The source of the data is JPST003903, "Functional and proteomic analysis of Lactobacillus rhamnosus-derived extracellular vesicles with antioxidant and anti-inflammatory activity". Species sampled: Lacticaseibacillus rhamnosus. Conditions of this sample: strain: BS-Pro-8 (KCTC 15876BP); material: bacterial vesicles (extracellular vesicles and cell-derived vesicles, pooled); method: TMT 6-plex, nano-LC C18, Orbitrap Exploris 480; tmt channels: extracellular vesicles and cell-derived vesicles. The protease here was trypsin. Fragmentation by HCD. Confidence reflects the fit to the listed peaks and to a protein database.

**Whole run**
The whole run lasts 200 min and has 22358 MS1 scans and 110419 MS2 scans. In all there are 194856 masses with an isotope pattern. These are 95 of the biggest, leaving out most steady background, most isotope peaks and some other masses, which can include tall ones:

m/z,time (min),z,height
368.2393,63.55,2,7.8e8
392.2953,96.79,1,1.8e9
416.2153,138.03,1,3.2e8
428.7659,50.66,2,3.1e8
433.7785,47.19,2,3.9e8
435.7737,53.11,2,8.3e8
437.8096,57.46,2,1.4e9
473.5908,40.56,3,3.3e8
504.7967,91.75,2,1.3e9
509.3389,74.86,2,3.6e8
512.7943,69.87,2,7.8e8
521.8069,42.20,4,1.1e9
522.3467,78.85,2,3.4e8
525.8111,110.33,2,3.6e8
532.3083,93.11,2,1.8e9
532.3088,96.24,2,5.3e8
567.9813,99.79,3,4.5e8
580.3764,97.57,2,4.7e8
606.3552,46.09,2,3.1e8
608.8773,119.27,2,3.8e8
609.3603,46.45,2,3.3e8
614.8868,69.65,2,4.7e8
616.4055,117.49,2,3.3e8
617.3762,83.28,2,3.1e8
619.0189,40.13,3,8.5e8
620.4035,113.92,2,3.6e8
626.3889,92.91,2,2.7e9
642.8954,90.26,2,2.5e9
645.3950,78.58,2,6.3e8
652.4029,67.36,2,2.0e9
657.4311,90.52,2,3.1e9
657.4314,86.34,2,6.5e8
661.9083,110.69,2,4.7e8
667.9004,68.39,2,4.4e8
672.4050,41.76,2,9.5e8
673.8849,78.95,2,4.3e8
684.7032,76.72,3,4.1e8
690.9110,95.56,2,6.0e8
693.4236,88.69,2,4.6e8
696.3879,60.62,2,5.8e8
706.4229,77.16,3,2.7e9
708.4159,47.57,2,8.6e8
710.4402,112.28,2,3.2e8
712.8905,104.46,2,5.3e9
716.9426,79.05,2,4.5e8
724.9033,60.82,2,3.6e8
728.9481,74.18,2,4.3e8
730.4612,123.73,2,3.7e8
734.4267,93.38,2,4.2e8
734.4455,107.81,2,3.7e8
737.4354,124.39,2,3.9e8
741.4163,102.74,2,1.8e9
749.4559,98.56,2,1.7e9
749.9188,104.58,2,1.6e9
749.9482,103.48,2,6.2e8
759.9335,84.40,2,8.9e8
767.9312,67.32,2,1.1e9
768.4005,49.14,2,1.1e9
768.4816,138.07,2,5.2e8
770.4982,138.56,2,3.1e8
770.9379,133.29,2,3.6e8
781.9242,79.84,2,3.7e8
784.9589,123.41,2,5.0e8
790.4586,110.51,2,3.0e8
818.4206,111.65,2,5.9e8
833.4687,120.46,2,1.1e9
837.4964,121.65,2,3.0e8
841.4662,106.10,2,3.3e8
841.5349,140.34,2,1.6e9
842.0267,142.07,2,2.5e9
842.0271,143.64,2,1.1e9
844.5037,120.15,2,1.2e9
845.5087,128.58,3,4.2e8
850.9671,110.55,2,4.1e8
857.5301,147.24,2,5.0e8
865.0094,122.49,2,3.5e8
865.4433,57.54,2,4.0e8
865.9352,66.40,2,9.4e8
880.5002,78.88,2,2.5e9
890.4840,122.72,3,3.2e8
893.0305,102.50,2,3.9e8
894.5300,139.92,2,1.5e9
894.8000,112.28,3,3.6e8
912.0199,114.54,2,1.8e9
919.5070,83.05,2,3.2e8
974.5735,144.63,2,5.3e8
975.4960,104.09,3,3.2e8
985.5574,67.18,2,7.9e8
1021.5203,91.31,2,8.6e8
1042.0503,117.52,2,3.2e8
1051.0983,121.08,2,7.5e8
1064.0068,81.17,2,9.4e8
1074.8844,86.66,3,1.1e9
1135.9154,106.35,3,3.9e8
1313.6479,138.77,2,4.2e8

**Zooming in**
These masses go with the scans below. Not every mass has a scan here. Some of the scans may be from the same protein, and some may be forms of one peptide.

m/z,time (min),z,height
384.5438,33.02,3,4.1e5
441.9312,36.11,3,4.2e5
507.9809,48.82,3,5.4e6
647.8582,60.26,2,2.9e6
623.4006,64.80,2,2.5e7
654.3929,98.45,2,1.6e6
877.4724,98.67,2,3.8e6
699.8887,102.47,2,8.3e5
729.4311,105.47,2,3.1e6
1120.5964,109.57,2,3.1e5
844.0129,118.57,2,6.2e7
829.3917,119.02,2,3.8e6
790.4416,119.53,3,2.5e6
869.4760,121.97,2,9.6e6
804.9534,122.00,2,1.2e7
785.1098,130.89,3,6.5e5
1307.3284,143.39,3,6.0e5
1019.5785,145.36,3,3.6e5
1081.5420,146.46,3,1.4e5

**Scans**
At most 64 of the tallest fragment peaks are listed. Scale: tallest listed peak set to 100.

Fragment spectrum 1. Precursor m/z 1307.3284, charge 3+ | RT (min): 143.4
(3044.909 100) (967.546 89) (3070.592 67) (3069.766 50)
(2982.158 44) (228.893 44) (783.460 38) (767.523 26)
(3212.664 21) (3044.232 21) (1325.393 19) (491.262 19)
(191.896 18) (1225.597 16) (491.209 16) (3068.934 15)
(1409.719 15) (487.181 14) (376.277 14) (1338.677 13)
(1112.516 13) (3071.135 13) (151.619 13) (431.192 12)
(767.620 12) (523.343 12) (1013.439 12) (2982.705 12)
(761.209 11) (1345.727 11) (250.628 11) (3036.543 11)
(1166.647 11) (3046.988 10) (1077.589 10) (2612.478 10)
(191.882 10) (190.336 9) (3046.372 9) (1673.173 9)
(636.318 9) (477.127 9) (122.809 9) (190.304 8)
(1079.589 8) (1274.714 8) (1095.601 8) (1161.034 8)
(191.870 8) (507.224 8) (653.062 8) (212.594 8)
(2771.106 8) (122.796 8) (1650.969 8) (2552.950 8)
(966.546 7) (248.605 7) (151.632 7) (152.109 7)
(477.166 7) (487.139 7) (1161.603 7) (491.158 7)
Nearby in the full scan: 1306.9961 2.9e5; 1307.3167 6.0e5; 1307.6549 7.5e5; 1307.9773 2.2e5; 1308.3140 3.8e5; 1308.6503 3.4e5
Candidate sequences:
#1 (tmt)-SFGDTEM(ox)VLLAGEQANQSPFADAQAQPSPYFK(tmt) picked at isotope +1 (prob. 80%)
#2 (tmt)-SFGDTEM(ox)VLLAGEQAN(deam)QSPFADAQAQPSPYFK(tmt) (prob. 5%)
Source protein: Beta-ketoacyl-[acyl-carrier-protein] synthase III (fabH, A0A7Y7QEP6)
Identified fragments (top candidate): 376.277 y1, 431.192 internal PFAD, 523.343 y2, 636.318 b4, 783.460 y4, 967.546 y6, 1013.439 b7, 1077.589 y7-H2O, 1095.601 y7, 1112.516 b8, 1161.603 b9-CH4SO, 1166.647 y8, 1225.597 b9, 1338.677 b10, 1345.727 b11-CH4SO, 1409.719 b11

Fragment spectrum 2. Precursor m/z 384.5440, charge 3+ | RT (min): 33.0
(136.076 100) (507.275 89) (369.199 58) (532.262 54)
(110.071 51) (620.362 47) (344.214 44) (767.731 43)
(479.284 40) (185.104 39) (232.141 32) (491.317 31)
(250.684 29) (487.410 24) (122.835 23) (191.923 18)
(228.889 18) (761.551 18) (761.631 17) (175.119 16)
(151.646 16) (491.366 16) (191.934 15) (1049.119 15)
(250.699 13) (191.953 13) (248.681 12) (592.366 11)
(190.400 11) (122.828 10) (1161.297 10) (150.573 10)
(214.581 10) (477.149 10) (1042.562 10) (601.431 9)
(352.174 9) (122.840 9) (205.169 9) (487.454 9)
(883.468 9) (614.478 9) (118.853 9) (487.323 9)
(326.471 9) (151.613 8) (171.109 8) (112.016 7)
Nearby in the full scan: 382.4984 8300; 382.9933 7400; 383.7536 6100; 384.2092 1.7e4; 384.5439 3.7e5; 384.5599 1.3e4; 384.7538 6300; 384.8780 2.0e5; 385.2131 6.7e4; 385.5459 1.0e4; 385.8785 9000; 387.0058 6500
Candidate sequences:
#1 (tmt)-GGYLYHGR (prob. 98%)
Source protein: Large ribosomal subunit protein uL18 (rplR, A0AAP8IXW3)
Identified fragments: 110.071 H immonium, 136.076 Y immonium, 175.119 y1, 185.104 y3^2, 232.141 y2, 344.214 b2, 352.174 y3-NH3, 369.199 y3, 479.284 a3, 507.275 b3, 532.262 y4, 592.366 a4, 620.362 b4

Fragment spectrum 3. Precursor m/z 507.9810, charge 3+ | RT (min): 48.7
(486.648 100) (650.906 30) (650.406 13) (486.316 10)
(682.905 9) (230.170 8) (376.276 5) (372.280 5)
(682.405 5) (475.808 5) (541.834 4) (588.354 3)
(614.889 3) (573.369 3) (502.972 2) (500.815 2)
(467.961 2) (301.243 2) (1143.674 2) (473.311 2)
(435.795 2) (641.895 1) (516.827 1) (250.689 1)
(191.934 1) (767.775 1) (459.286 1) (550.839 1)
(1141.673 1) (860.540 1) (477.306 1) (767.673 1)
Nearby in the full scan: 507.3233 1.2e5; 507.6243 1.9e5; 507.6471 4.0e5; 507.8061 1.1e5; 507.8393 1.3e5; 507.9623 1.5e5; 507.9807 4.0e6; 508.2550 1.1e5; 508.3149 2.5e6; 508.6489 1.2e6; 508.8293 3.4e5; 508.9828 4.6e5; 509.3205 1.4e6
Candidate sequences:
#1 (tmt)-M(ox)ISK(tmt)PDK(tmt) (prob. 90%)
Source protein: Large ribosomal subunit protein uL18 (rplR, A0AAP8IXW3)
Identified fragments: 230.170 intact tag, 376.276 y1, 473.311 y4^2, 486.648 precursor-CH4SO^3, 516.827 y5^2, 573.369 y6^2, 588.354 y3

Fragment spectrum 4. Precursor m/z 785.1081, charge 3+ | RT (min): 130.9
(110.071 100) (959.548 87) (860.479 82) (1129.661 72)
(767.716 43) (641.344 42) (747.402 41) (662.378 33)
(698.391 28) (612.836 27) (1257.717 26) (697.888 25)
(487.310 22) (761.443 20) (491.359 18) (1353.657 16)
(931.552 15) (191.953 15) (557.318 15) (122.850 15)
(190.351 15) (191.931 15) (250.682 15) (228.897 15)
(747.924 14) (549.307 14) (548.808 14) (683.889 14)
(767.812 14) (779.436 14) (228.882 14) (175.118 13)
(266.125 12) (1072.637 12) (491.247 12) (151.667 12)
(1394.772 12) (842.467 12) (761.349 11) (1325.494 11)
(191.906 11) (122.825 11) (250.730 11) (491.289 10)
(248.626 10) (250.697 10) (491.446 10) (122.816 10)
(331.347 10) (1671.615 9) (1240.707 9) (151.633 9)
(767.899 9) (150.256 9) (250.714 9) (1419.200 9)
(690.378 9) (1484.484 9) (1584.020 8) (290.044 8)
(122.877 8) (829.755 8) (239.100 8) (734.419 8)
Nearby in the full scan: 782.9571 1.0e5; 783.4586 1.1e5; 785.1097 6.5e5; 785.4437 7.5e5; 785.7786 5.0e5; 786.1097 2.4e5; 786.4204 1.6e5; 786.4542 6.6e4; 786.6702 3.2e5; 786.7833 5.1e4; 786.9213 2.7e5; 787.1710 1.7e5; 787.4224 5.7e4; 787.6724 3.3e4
Candidate sequences:
#1 (tmt)-LMTSPTVHQGLVIGSEVLSR (prob. 98%)
Source protein: Beta-ketoacyl-[acyl-carrier-protein] synthase III (fabH, A0A7Y7QEP6)
Identified fragments: 110.071 H immonium, 175.118 y1, 266.125 internal HQ, 548.808 b8^2, 549.307 b8^2 isotope, 612.836 b9^2, 641.344 b10^2, 662.378 b4, 690.378 y6, 697.888 b11^2, 698.391 b11^2 isotope, 747.402 y7, 779.436 precursor-NH3^3, 842.467 b6-H2O, 860.479 b6, 931.552 a7, 959.548 b7, 1072.637 y10, 1129.661 y11, 1240.707 y12-NH3, 1257.717 y12, 1394.772 b11

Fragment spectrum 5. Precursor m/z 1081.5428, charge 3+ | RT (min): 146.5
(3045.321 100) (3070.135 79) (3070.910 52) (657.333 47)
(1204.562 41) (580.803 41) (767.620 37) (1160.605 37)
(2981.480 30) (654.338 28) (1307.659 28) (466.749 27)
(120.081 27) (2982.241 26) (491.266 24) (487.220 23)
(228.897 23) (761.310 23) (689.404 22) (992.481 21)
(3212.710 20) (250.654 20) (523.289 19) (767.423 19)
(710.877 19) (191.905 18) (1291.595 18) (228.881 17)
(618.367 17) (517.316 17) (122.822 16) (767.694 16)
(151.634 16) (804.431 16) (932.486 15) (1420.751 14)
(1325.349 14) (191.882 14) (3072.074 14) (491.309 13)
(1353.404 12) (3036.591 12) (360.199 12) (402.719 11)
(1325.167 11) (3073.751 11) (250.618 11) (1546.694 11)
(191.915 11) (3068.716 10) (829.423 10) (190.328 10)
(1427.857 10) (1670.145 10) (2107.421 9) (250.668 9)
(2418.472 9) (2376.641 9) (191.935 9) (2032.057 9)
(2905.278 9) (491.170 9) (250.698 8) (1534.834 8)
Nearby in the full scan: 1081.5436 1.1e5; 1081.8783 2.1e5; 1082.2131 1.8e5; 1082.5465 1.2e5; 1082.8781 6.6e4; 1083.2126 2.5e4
Candidate sequences:
#1 (tmt)-STVTADQLDFIIVATM(ox)SPDYATPAEANR (prob. 99%)
Source protein: Beta-ketoacyl-[acyl-carrier-protein] synthase III (fabH, A0A7Y7QEP6)
Identified fragments: 120.081 F immonium, 360.199 y3, 517.316 b3, 618.367 b4, 657.333 y6, 689.404 b5, 804.431 b6, 829.423 y8, 932.486 b7, 992.481 y9, 1160.605 b9, 1204.562 y11, 1291.595 y12, 1307.659 b10, 1420.751 b11

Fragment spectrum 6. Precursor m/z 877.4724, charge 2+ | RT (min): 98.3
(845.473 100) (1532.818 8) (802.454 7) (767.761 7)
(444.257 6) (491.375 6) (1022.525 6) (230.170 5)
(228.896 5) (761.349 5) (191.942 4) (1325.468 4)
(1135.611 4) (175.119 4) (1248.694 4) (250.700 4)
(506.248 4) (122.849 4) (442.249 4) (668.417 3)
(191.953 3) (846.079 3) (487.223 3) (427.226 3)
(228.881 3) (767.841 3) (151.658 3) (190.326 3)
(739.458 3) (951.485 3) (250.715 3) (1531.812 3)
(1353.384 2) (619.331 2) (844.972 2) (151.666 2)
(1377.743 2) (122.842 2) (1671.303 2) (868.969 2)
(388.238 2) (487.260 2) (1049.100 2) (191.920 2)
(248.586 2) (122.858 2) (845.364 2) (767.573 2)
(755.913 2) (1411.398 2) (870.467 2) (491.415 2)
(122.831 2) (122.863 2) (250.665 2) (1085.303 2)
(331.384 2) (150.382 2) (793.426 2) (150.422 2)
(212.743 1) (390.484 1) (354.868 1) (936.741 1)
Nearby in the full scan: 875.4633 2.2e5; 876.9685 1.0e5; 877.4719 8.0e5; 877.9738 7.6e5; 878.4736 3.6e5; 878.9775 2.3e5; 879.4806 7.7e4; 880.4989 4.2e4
Candidate sequences:
#1 (tmt)-M(ox)EILASAYSVPATR (prob. 90%)
Source protein: Beta-ketoacyl-[acyl-carrier-protein] synthase III (fabH, A0A7Y7QEP6)
Identified fragments: 175.119 y1, 230.170 intact tag, 427.226 y4-NH3, 442.249 b2-CH4SO, 444.257 y4, 506.248 b2, 619.331 b3, 668.417 b4-CH4SO, 739.458 b5-CH4SO, 793.426 y7, 845.473 precursor-CH4SO^2, 951.485 y9, 1022.525 y10, 1135.611 y11, 1248.694 y12, 1377.743 y13

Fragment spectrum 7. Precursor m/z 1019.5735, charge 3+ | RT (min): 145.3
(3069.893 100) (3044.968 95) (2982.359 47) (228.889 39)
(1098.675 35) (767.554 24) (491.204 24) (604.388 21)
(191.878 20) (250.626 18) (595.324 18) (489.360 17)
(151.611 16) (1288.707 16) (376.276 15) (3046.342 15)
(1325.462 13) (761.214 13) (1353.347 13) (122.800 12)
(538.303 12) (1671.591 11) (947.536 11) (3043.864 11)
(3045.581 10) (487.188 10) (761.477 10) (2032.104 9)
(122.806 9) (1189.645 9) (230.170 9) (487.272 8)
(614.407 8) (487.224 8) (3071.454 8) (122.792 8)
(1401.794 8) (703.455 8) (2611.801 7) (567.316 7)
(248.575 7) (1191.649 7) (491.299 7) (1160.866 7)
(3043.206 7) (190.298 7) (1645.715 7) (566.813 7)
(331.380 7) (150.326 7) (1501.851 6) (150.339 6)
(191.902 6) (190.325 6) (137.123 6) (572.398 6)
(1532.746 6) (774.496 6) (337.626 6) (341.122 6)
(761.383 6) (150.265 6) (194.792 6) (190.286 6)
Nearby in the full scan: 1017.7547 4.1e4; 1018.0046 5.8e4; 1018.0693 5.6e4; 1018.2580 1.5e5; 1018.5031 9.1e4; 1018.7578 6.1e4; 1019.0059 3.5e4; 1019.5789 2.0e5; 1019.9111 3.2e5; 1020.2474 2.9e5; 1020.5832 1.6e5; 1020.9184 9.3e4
Candidate sequences:
#1 (tmt)-TAVLFADGAGGVLVSDQGAPVQAVDLK(tmt) (prob. 90%)
Source protein: Beta-ketoacyl-[acyl-carrier-protein] synthase III (fabH, A0A7Y7QEP6)
Identified fragments: 230.170 intact tag, 376.276 y1, 489.360 y2, 604.388 y3, 614.407 b4, 703.455 y4, 761.477 b5, 774.496 y5, 947.536 b7, 1098.675 y8, 1189.645 b11, 1288.707 b12, 1401.794 b13

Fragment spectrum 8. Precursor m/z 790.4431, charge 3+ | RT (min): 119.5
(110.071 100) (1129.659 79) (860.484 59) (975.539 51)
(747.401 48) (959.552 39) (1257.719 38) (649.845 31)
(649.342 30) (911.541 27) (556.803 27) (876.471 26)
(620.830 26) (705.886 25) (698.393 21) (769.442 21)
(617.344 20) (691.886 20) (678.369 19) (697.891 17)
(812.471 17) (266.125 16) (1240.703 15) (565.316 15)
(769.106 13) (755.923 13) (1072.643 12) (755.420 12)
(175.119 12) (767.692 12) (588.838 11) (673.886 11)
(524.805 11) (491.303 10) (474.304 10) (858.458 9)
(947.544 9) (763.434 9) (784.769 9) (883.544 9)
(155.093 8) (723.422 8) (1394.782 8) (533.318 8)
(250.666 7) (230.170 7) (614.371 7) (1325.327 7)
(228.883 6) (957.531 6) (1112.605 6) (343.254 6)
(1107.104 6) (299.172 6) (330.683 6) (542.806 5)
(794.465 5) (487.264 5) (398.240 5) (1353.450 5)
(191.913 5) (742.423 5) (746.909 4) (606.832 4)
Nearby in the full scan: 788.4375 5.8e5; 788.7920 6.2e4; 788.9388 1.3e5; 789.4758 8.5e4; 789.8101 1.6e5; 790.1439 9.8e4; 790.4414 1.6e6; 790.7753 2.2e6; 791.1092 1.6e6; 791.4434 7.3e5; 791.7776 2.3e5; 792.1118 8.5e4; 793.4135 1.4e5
Compared with scan 4, the neutral mass is about 16.00 Da heavier. Shared peaks include scan 4's y1, y7, y10, y11 and y12. Shifted by that mass, divided by the ion's charge: that scan's b4 to 678.369, b6 to 876.471, b7 to 975.539, b8^2 to 556.803, b9^2 to 620.830.
Candidate sequences:
#1 (tmt)-LM(ox)TSPTVHQGLVIGSEVLSR (prob. 99%)
Source protein: Beta-ketoacyl-[acyl-carrier-protein] synthase III (fabH, A0A7Y7QEP6)
Identified fragments: 110.071 H immonium, 175.119 y1, 230.170 intact tag, 266.125 internal HQ, 299.172 internal QGL, 343.254 b1, 398.240 internal QGLV, 474.304 y4, 556.803 b8^2, 614.371 b4-CH4SO, 620.830 b9^2, 649.342 b10^2, 649.845 b10^2 isotope, 678.369 b4, 697.891 y13^2, 698.393 y13^2 isotope, 705.886 b11^2, 746.909 b12-NH3^2, 747.401 y7, 755.420 b12^2, 755.923 b12^2 isotope, 769.106 precursor-CH4SO^3, 769.442 precursor-CH4SO^3 isotope, 784.769 precursor-NH3^3, 812.471 b6-CH4SO, 858.458 b6-H2O, 860.484 y8, 876.471 b6, 911.541 b7-CH4SO, 947.544 a7, 957.531 b7-H2O, 959.552 y9, 975.539 b7, 1072.643 y10, 1112.605 b8, 1129.659 y11, 1257.719 y12, 1394.782 y13

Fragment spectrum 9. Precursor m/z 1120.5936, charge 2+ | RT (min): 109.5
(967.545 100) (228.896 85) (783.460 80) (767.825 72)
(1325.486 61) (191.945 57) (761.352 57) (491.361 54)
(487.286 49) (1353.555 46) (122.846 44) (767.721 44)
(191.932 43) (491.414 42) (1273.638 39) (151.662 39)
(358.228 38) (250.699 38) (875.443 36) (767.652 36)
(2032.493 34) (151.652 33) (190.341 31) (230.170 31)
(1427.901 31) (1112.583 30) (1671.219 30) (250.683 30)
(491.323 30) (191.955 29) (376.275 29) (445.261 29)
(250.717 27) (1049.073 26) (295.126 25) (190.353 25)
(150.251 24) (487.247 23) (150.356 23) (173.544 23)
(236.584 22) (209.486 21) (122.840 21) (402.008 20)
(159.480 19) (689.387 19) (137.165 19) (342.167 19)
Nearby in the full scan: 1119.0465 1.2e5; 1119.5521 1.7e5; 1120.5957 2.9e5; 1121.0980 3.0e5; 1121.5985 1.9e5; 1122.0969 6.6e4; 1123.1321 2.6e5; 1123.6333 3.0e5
Candidate sequences:
#1 (tmt)-QSPFADAQAQPSPYFK(tmt) (prob. 90%)
Source protein: Beta-ketoacyl-[acyl-carrier-protein] synthase III (fabH, A0A7Y7QEP6)
Identified fragments: 230.170 intact tag, 358.228 b1, 376.275 y1, 445.261 b2, 689.387 b4, 783.460 y4, 875.443 b6, 967.545 y6, 1273.638 b10

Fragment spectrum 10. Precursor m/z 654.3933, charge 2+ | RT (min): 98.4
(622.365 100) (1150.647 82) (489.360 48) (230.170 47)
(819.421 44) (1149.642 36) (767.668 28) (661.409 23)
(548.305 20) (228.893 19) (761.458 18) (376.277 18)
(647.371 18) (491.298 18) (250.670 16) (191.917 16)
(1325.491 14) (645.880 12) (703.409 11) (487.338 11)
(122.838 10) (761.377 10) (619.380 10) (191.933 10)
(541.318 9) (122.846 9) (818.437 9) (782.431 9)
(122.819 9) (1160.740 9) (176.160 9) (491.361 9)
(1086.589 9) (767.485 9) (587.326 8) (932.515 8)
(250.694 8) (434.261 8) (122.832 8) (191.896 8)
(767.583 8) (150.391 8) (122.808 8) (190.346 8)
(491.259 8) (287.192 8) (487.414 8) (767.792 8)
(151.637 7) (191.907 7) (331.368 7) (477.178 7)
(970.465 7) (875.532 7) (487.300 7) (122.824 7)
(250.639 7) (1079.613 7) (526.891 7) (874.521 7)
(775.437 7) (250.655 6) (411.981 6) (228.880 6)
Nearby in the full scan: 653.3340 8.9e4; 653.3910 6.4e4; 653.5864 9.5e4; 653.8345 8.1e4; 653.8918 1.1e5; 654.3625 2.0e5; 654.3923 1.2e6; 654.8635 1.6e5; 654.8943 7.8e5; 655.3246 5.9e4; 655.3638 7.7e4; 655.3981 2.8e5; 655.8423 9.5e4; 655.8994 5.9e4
Candidate sequences:
#1 (tmt)-GFNVGDIK(tmt) (prob. 99%)
Source protein: DUF917 domain-containing protein (CYJ91_08400, A0A1Y0DZ00)
Identified fragments: 230.170 intact tag, 287.192 b1, 376.277 y1, 434.261 b2, 489.360 y2, 548.305 b3, 619.380 a4, 645.880 precursor-NH3^2, 647.371 b4, 661.409 y4, 819.421 b6, 874.521 y6

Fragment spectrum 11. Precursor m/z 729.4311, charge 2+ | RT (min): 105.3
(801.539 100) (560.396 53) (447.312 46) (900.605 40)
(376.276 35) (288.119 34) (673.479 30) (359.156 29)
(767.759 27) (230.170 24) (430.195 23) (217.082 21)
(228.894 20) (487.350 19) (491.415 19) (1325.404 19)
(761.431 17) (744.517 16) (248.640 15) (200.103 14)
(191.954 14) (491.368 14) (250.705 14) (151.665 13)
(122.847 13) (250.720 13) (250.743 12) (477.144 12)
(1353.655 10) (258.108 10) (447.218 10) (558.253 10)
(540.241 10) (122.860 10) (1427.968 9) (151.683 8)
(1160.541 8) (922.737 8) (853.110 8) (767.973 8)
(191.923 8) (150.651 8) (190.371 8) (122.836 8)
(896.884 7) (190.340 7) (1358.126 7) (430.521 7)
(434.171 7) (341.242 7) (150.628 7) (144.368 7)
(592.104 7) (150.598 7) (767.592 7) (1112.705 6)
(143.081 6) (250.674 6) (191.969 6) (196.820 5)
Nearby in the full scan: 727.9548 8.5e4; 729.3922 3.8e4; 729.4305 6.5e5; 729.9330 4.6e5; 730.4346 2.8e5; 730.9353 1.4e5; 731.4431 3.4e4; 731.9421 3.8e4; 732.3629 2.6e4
Candidate sequences:
#1 TDAAAQVGALIAK(tmt) (prob. 99%)
Source protein: Large ribosomal subunit protein uL18 (rplR, A0AAP8IXW3)
Identified fragments: 143.081 internal AA, 200.103 internal AQ, 217.082 b2, 230.170 intact tag, 258.108 internal DAA, 288.119 b3, 359.156 b4, 376.276 y1, 430.195 b5, 447.312 y2, 540.241 b6-H2O, 558.253 b6, 560.396 y3, 673.479 y4, 744.517 y5, 801.539 y6, 900.605 y7

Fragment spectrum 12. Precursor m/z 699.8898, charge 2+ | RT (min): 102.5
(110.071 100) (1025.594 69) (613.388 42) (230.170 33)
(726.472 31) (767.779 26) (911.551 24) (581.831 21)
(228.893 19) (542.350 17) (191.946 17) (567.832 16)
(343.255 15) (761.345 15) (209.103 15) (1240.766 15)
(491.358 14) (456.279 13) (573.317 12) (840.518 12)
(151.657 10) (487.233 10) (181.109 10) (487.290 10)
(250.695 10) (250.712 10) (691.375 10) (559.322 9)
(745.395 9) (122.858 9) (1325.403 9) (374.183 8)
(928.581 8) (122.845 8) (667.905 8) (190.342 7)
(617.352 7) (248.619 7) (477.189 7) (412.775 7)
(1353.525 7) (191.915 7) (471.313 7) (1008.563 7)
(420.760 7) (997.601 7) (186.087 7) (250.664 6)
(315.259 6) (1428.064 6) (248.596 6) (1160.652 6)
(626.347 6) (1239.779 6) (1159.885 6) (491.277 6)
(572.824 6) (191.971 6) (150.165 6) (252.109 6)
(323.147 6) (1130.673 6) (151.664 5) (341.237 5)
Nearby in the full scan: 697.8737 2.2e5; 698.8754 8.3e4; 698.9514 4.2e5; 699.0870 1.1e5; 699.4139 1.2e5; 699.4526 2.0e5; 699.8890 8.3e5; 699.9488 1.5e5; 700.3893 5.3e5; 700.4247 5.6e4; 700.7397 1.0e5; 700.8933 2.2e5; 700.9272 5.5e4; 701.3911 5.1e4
Candidate sequences:
#1 (tmt)-LQAALNANHAF (prob. 99%)
Source protein: Beta-ketoacyl-[acyl-carrier-protein] synthase III (fabH, A0A7Y7QEP6)
Identified fragments: 110.071 H immonium, 181.109 internal HA-CO, 186.087 internal NA, 209.103 internal HA, 230.170 intact tag, 252.109 internal NH, 315.259 a1, 323.147 internal ANH, 343.255 b1, 374.183 y3, 471.313 b2, 542.350 b3, 572.824 b9-H2O^2, 573.317 b9-NH3^2, 581.831 b9^2, 613.388 b4, 617.352 b10^2, 691.375 precursor-NH3^2, 726.472 b5, 840.518 b6, 911.551 b7, 997.601 a8, 1008.563 b8-NH3, 1025.594 b8

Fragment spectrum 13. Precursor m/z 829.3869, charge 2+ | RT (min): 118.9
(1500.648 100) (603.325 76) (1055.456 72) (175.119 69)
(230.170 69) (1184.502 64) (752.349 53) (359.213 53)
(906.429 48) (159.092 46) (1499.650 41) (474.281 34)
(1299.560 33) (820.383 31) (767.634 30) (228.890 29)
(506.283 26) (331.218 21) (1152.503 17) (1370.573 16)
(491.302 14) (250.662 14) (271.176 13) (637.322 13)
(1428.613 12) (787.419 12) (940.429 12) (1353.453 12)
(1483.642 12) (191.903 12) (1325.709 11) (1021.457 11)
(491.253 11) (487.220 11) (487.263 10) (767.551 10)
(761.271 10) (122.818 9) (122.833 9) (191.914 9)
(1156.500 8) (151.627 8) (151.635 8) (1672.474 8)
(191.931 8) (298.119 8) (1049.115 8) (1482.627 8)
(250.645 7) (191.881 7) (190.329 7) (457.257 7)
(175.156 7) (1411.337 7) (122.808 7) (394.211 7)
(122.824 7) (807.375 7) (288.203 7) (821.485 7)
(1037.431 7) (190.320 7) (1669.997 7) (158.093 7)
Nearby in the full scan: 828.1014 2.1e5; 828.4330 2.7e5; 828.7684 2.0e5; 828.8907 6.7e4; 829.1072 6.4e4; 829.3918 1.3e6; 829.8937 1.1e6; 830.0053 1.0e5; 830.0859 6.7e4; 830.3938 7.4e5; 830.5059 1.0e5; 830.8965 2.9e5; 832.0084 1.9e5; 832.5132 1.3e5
Candidate sequences:
#1 (tmt)-EFMDTSDEWIR (prob. 99%)
Source protein: Beta-ketoacyl-[acyl-carrier-protein] synthase III (fabH, A0A7Y7QEP6)
Identified fragments: 158.093 y1-NH3, 159.092 W immonium, 175.119 y1, 230.170 intact tag, 271.176 y2-NH3, 288.203 y2, 331.218 a1, 359.213 b1, 457.257 y3-NH3, 474.281 y3, 506.283 b2, 603.325 y4, 637.322 b3, 752.349 b4, 820.383 precursor-H2O^2, 906.429 y7, 940.429 b6, 1021.457 y8, 1055.456 b7, 1152.503 y9, 1156.500 a8, 1184.502 b8, 1299.560 y10, 1370.573 b9

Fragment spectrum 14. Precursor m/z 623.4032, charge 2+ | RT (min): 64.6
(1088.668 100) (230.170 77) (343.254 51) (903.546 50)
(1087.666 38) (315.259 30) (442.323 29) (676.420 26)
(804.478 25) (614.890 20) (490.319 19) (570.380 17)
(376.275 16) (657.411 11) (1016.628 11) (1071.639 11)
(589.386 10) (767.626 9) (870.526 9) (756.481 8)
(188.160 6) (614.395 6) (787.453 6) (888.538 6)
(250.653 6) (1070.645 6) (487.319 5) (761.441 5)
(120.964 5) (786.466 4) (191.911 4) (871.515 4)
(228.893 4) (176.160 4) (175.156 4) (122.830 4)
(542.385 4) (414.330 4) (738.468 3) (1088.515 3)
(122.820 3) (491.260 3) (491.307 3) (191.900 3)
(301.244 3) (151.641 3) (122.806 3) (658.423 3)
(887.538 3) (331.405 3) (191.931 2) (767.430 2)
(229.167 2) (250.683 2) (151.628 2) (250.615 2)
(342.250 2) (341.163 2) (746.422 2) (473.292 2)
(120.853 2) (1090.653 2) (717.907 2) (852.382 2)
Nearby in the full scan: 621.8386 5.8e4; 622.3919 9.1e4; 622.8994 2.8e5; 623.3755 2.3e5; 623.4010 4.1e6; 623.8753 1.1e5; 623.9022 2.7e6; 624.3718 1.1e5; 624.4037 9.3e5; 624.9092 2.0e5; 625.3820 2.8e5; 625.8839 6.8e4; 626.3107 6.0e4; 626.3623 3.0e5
Candidate sequences:
#1 (tmt)-IVQSVNK(tmt) (prob. 99%)
Source protein: Beta-ketoacyl-[acyl-carrier-protein] synthase III (fabH, A0A7Y7QEP6)
Identified fragments: 230.170 intact tag, 315.259 a1, 343.254 b1, 376.275 y1, 414.330 a2, 442.323 b2, 473.292 y2-NH3, 490.319 y2, 542.385 a3, 570.380 b3, 589.386 y3, 614.395 precursor-H2O^2, 614.890 precursor-NH3^2, 657.411 b4, 676.420 y4, 738.468 b5-H2O, 756.481 b5, 786.466 y5-H2O, 787.453 y5-NH3, 804.478 y5, 870.526 b6, 903.546 y6

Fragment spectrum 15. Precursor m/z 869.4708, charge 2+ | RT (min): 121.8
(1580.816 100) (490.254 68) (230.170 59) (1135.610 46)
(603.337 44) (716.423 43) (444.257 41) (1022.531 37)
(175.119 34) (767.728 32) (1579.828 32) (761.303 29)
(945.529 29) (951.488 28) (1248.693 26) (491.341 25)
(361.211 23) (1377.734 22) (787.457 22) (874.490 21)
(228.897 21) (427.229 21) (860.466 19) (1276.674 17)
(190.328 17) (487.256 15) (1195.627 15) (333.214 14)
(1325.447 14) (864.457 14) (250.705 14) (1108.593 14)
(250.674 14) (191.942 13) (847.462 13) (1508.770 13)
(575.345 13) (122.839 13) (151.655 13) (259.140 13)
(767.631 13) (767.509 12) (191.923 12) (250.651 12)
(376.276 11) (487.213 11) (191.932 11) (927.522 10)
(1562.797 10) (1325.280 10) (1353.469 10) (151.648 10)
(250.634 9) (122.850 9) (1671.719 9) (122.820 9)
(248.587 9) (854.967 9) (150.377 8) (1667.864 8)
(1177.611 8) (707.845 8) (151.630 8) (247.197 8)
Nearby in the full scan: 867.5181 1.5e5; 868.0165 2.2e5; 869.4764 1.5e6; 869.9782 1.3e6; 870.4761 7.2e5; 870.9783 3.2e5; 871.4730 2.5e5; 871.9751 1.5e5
Relative to scan 6, this peptide measures about 16.00 Da lighter. Recurring here: that scan's y1, y4, y9, y10, y11, y12 and y13. Shifted by that mass: that scan's b2 to 490.254, b3 to 603.337.
Candidate sequences:
#1 (tmt)-MEILASAYSVPATR (prob. 99%)
Source protein: Beta-ketoacyl-[acyl-carrier-protein] synthase III (fabH, A0A7Y7QEP6)
Identified fragments: 175.119 y1, 230.170 intact tag, 259.140 y2-NH3, 333.214 a1, 361.211 b1, 427.229 y4-NH3, 444.257 y4, 490.254 b2, 575.345 a3, 603.337 b3, 716.423 b4, 787.457 b5, 860.466 precursor-H2O^2, 864.457 y8, 874.490 b6, 927.522 b7-H2O, 945.529 b7, 951.488 y9, 1022.531 y10, 1108.593 b8, 1135.610 y11, 1177.611 b9-H2O, 1195.627 b9, 1248.693 y12, 1276.674 b10-H2O, 1377.734 y13

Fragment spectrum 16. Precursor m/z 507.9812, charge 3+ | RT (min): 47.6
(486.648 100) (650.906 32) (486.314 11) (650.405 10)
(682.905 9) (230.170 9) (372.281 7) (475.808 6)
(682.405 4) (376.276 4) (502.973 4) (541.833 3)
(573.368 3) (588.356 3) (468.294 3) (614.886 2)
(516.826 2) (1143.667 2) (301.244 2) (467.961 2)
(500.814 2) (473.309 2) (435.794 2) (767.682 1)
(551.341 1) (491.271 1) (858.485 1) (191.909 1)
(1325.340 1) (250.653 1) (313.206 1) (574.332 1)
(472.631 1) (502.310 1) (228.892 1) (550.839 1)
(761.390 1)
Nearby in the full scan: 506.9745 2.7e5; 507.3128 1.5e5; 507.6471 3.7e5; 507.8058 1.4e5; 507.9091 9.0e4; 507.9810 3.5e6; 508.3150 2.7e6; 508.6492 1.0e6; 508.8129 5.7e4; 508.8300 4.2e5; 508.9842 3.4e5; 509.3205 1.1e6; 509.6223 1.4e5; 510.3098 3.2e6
Same precursor as scan 3. Recurring here: scan 3's y1, y3, y4^2, y5^2 and y6^2.
Candidate sequences:
#1 (tmt)-M(ox)ISK(tmt)PDK(tmt) (prob. 90%)
Source protein: Large ribosomal subunit protein uL18 (rplR, A0AAP8IXW3)
Identified fragments: 230.170 intact tag, 376.276 y1, 473.309 y4^2, 486.648 precursor-CH4SO^3, 502.310 precursor-NH3^3, 516.826 y5^2, 573.368 y6^2, 588.356 y3

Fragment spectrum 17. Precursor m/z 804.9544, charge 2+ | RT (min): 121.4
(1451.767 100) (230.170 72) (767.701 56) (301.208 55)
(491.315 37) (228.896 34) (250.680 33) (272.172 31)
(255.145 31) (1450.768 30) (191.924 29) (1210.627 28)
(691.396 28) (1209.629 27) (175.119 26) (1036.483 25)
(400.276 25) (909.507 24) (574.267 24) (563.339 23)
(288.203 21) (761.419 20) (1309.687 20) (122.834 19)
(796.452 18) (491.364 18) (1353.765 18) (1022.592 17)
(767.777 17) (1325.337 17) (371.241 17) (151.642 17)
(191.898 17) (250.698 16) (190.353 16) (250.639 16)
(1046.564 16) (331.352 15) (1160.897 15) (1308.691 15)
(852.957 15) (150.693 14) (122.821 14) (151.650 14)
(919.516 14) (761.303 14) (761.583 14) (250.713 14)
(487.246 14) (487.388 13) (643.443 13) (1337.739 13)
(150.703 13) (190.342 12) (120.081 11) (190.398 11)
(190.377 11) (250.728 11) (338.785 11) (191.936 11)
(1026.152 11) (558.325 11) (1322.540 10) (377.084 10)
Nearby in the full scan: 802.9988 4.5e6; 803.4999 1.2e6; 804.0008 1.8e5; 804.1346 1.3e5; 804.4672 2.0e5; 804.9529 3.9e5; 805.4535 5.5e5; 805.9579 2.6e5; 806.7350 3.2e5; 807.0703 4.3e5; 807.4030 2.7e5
Candidate sequences:
#1 (tmt)-AVYQFAISEVPR (prob. 99%)
Source protein: Beta-ketoacyl-[acyl-carrier-protein] synthase III (fabH, A0A7Y7QEP6)
Identified fragments: 120.081 F immonium, 175.119 y1, 230.170 intact tag, 255.145 y2-NH3, 272.172 y2, 301.208 b1, 371.241 y3, 400.276 b2, 563.339 b3, 691.396 b4, 909.507 b6, 1022.592 b7, 1046.564 y9, 1209.629 y10, 1210.627 y10 isotope, 1308.691 y11, 1309.687 y11 isotope, 1337.739 b10

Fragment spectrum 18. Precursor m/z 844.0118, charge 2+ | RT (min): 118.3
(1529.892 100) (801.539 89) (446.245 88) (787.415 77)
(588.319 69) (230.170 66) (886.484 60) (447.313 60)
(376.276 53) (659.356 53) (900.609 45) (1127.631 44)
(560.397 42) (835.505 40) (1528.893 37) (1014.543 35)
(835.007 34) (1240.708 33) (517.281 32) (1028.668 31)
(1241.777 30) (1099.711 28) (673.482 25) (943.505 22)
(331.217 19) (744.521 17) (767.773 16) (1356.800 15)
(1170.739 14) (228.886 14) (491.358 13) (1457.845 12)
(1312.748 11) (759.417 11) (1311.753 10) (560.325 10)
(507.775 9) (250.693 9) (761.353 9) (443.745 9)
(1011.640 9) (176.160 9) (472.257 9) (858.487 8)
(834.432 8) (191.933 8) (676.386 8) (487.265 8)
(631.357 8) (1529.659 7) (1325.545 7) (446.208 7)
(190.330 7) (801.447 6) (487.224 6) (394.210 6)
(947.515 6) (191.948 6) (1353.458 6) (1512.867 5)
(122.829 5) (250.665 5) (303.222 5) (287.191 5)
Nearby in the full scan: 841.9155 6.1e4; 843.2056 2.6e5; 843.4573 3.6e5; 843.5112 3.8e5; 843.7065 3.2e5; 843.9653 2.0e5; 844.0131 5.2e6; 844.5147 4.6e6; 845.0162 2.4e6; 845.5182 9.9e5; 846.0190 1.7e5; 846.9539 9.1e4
Compared with scan 11, the neutral mass is about 229.16 Da heavier. Recurring here: scan 11's y1, y2, y3, y4, y5, y6 and y7. Shifted by that mass: that scan's b2 to 446.245, b3 to 517.281, b4 to 588.319, b5 to 659.356, b6 to 787.415.
Candidate sequences:
#1 (tmt)-TDAAAQVGALIAK(tmt) (prob. 99%)
Source protein: Large ribosomal subunit protein uL18 (rplR, A0AAP8IXW3)
Identified fragments: 230.170 intact tag, 303.222 a1, 331.217 b1, 376.276 y1, 446.245 b2, 447.313 y2, 517.281 b3, 560.325 a4, 560.397 y3, 588.319 b4, 631.357 a5, 659.356 b5, 673.482 y4, 744.521 y5, 759.417 a6, 787.415 b6, 801.539 y6, 835.007 precursor-H2O^2, 835.505 precursor-NH3^2, 858.487 a7, 886.484 b7, 900.609 y7, 943.505 b8, 1011.640 y8-NH3, 1014.543 b9, 1028.668 y8, 1099.711 y9, 1127.631 b10, 1170.739 y10, 1240.708 b11, 1241.777 y11, 1311.753 b12, 1312.748 b12 isotope, 1356.800 y12

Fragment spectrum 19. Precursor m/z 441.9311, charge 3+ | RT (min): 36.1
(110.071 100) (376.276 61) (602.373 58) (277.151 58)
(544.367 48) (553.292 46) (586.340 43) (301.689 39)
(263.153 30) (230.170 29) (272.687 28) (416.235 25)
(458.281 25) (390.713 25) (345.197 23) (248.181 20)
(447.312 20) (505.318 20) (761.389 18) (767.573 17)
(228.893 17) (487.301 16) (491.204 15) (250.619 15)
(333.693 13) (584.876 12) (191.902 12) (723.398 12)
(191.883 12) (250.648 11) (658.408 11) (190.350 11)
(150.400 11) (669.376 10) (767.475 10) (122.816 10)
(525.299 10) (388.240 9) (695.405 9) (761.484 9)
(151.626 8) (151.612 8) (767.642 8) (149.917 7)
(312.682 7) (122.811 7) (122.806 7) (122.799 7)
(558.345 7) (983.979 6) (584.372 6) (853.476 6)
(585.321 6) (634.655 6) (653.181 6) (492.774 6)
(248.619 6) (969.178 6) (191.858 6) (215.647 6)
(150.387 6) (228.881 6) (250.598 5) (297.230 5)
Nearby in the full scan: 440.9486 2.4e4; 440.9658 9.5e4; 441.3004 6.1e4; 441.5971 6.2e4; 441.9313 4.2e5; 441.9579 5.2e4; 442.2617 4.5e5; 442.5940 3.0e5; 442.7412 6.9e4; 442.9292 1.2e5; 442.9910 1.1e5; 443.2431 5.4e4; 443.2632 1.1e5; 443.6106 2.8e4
Candidate sequences:
#1 (tmt)-DAHLNPAK(tmt) (prob. 99%)
Source protein: DUF917 domain-containing protein (CYJ91_08400, A0A1Y0DZ00)
Identified fragments: 110.071 H immonium, 215.647 y2-NH3^2, 230.170 intact tag, 272.687 y3^2, 277.151 b3^2, 333.693 b4^2, 345.197 b1, 376.276 y1, 388.240 a2, 390.713 b5^2, 416.235 b2, 447.312 y2, 525.299 a3, 544.367 y3, 553.292 b3, 658.408 y4

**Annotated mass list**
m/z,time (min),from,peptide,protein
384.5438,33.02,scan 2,(tmt)-GGYLYHGR,rplR
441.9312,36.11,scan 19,(tmt)-DAHLNPAK(tmt),DUF917 domain-containing protein (A0A1Y0DZ00)
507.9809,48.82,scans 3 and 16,(tmt)-M(ox)ISK(tmt)PDK(tmt),rplR
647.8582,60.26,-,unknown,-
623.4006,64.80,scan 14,(tmt)-IVQSVNK(tmt),fabH
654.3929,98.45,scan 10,(tmt)-GFNVGDIK(tmt),DUF917 domain-containing protein (A0A1Y0DZ00)
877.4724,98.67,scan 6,(tmt)-M(ox)EILASAYSVPATR,fabH
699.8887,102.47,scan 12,(tmt)-LQAALNANHAF,fabH
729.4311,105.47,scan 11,TDAAAQVGALIAK(tmt),rplR
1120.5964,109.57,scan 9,(tmt)-QSPFADAQAQPSPYFK(tmt),fabH
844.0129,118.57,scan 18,(tmt)-TDAAAQVGALIAK(tmt),rplR
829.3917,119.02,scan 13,(tmt)-EFMDTSDEWIR,fabH
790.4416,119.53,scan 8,(tmt)-LM(ox)TSPTVHQGLVIGSEVLSR,fabH
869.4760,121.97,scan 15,(tmt)-MEILASAYSVPATR,fabH
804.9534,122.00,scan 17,(tmt)-AVYQFAISEVPR,fabH
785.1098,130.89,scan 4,(tmt)-LMTSPTVHQGLVIGSEVLSR,fabH
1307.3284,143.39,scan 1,(tmt)-SFGDTEM(ox)VLLAGEQANQSPFADAQAQPSPYFK(tmt) picked at isotope +1 (uncertain),fabH
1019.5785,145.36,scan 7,(tmt)-TAVLFADGAGGVLVSDQGAPVQAVDLK(tmt),fabH
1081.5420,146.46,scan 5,(tmt)-STVTADQLDFIIVATM(ox)SPDYATPAEANR,fabH

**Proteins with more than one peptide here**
- Scans 1, 4, 5, 6, 7, 8, 9, 12, 13, 14, 15 and 17: 10 peptides of Beta-ketoacyl-[acyl-carrier-protein] synthase III (fabH, A0A7Y7QEP6). These scans cover residues 1-14, 22-32, 63-101, 122-141, 150-208, 213-224 and 252-258 of its 319 residues.
- Scans 2, 3, 11, 16 and 18: 3 peptides of Large ribosomal subunit protein uL18 (rplR, A0AAP8IXW3). These scans cover residues 1-7, 70-82 and 97-104 of its 119 residues.
- Scans 10 and 19: 2 peptides of DUF917 domain-containing protein (CYJ91_08400, A0A1Y0DZ00). These scans cover residues 218-225 and 254-261 of its 362 residues.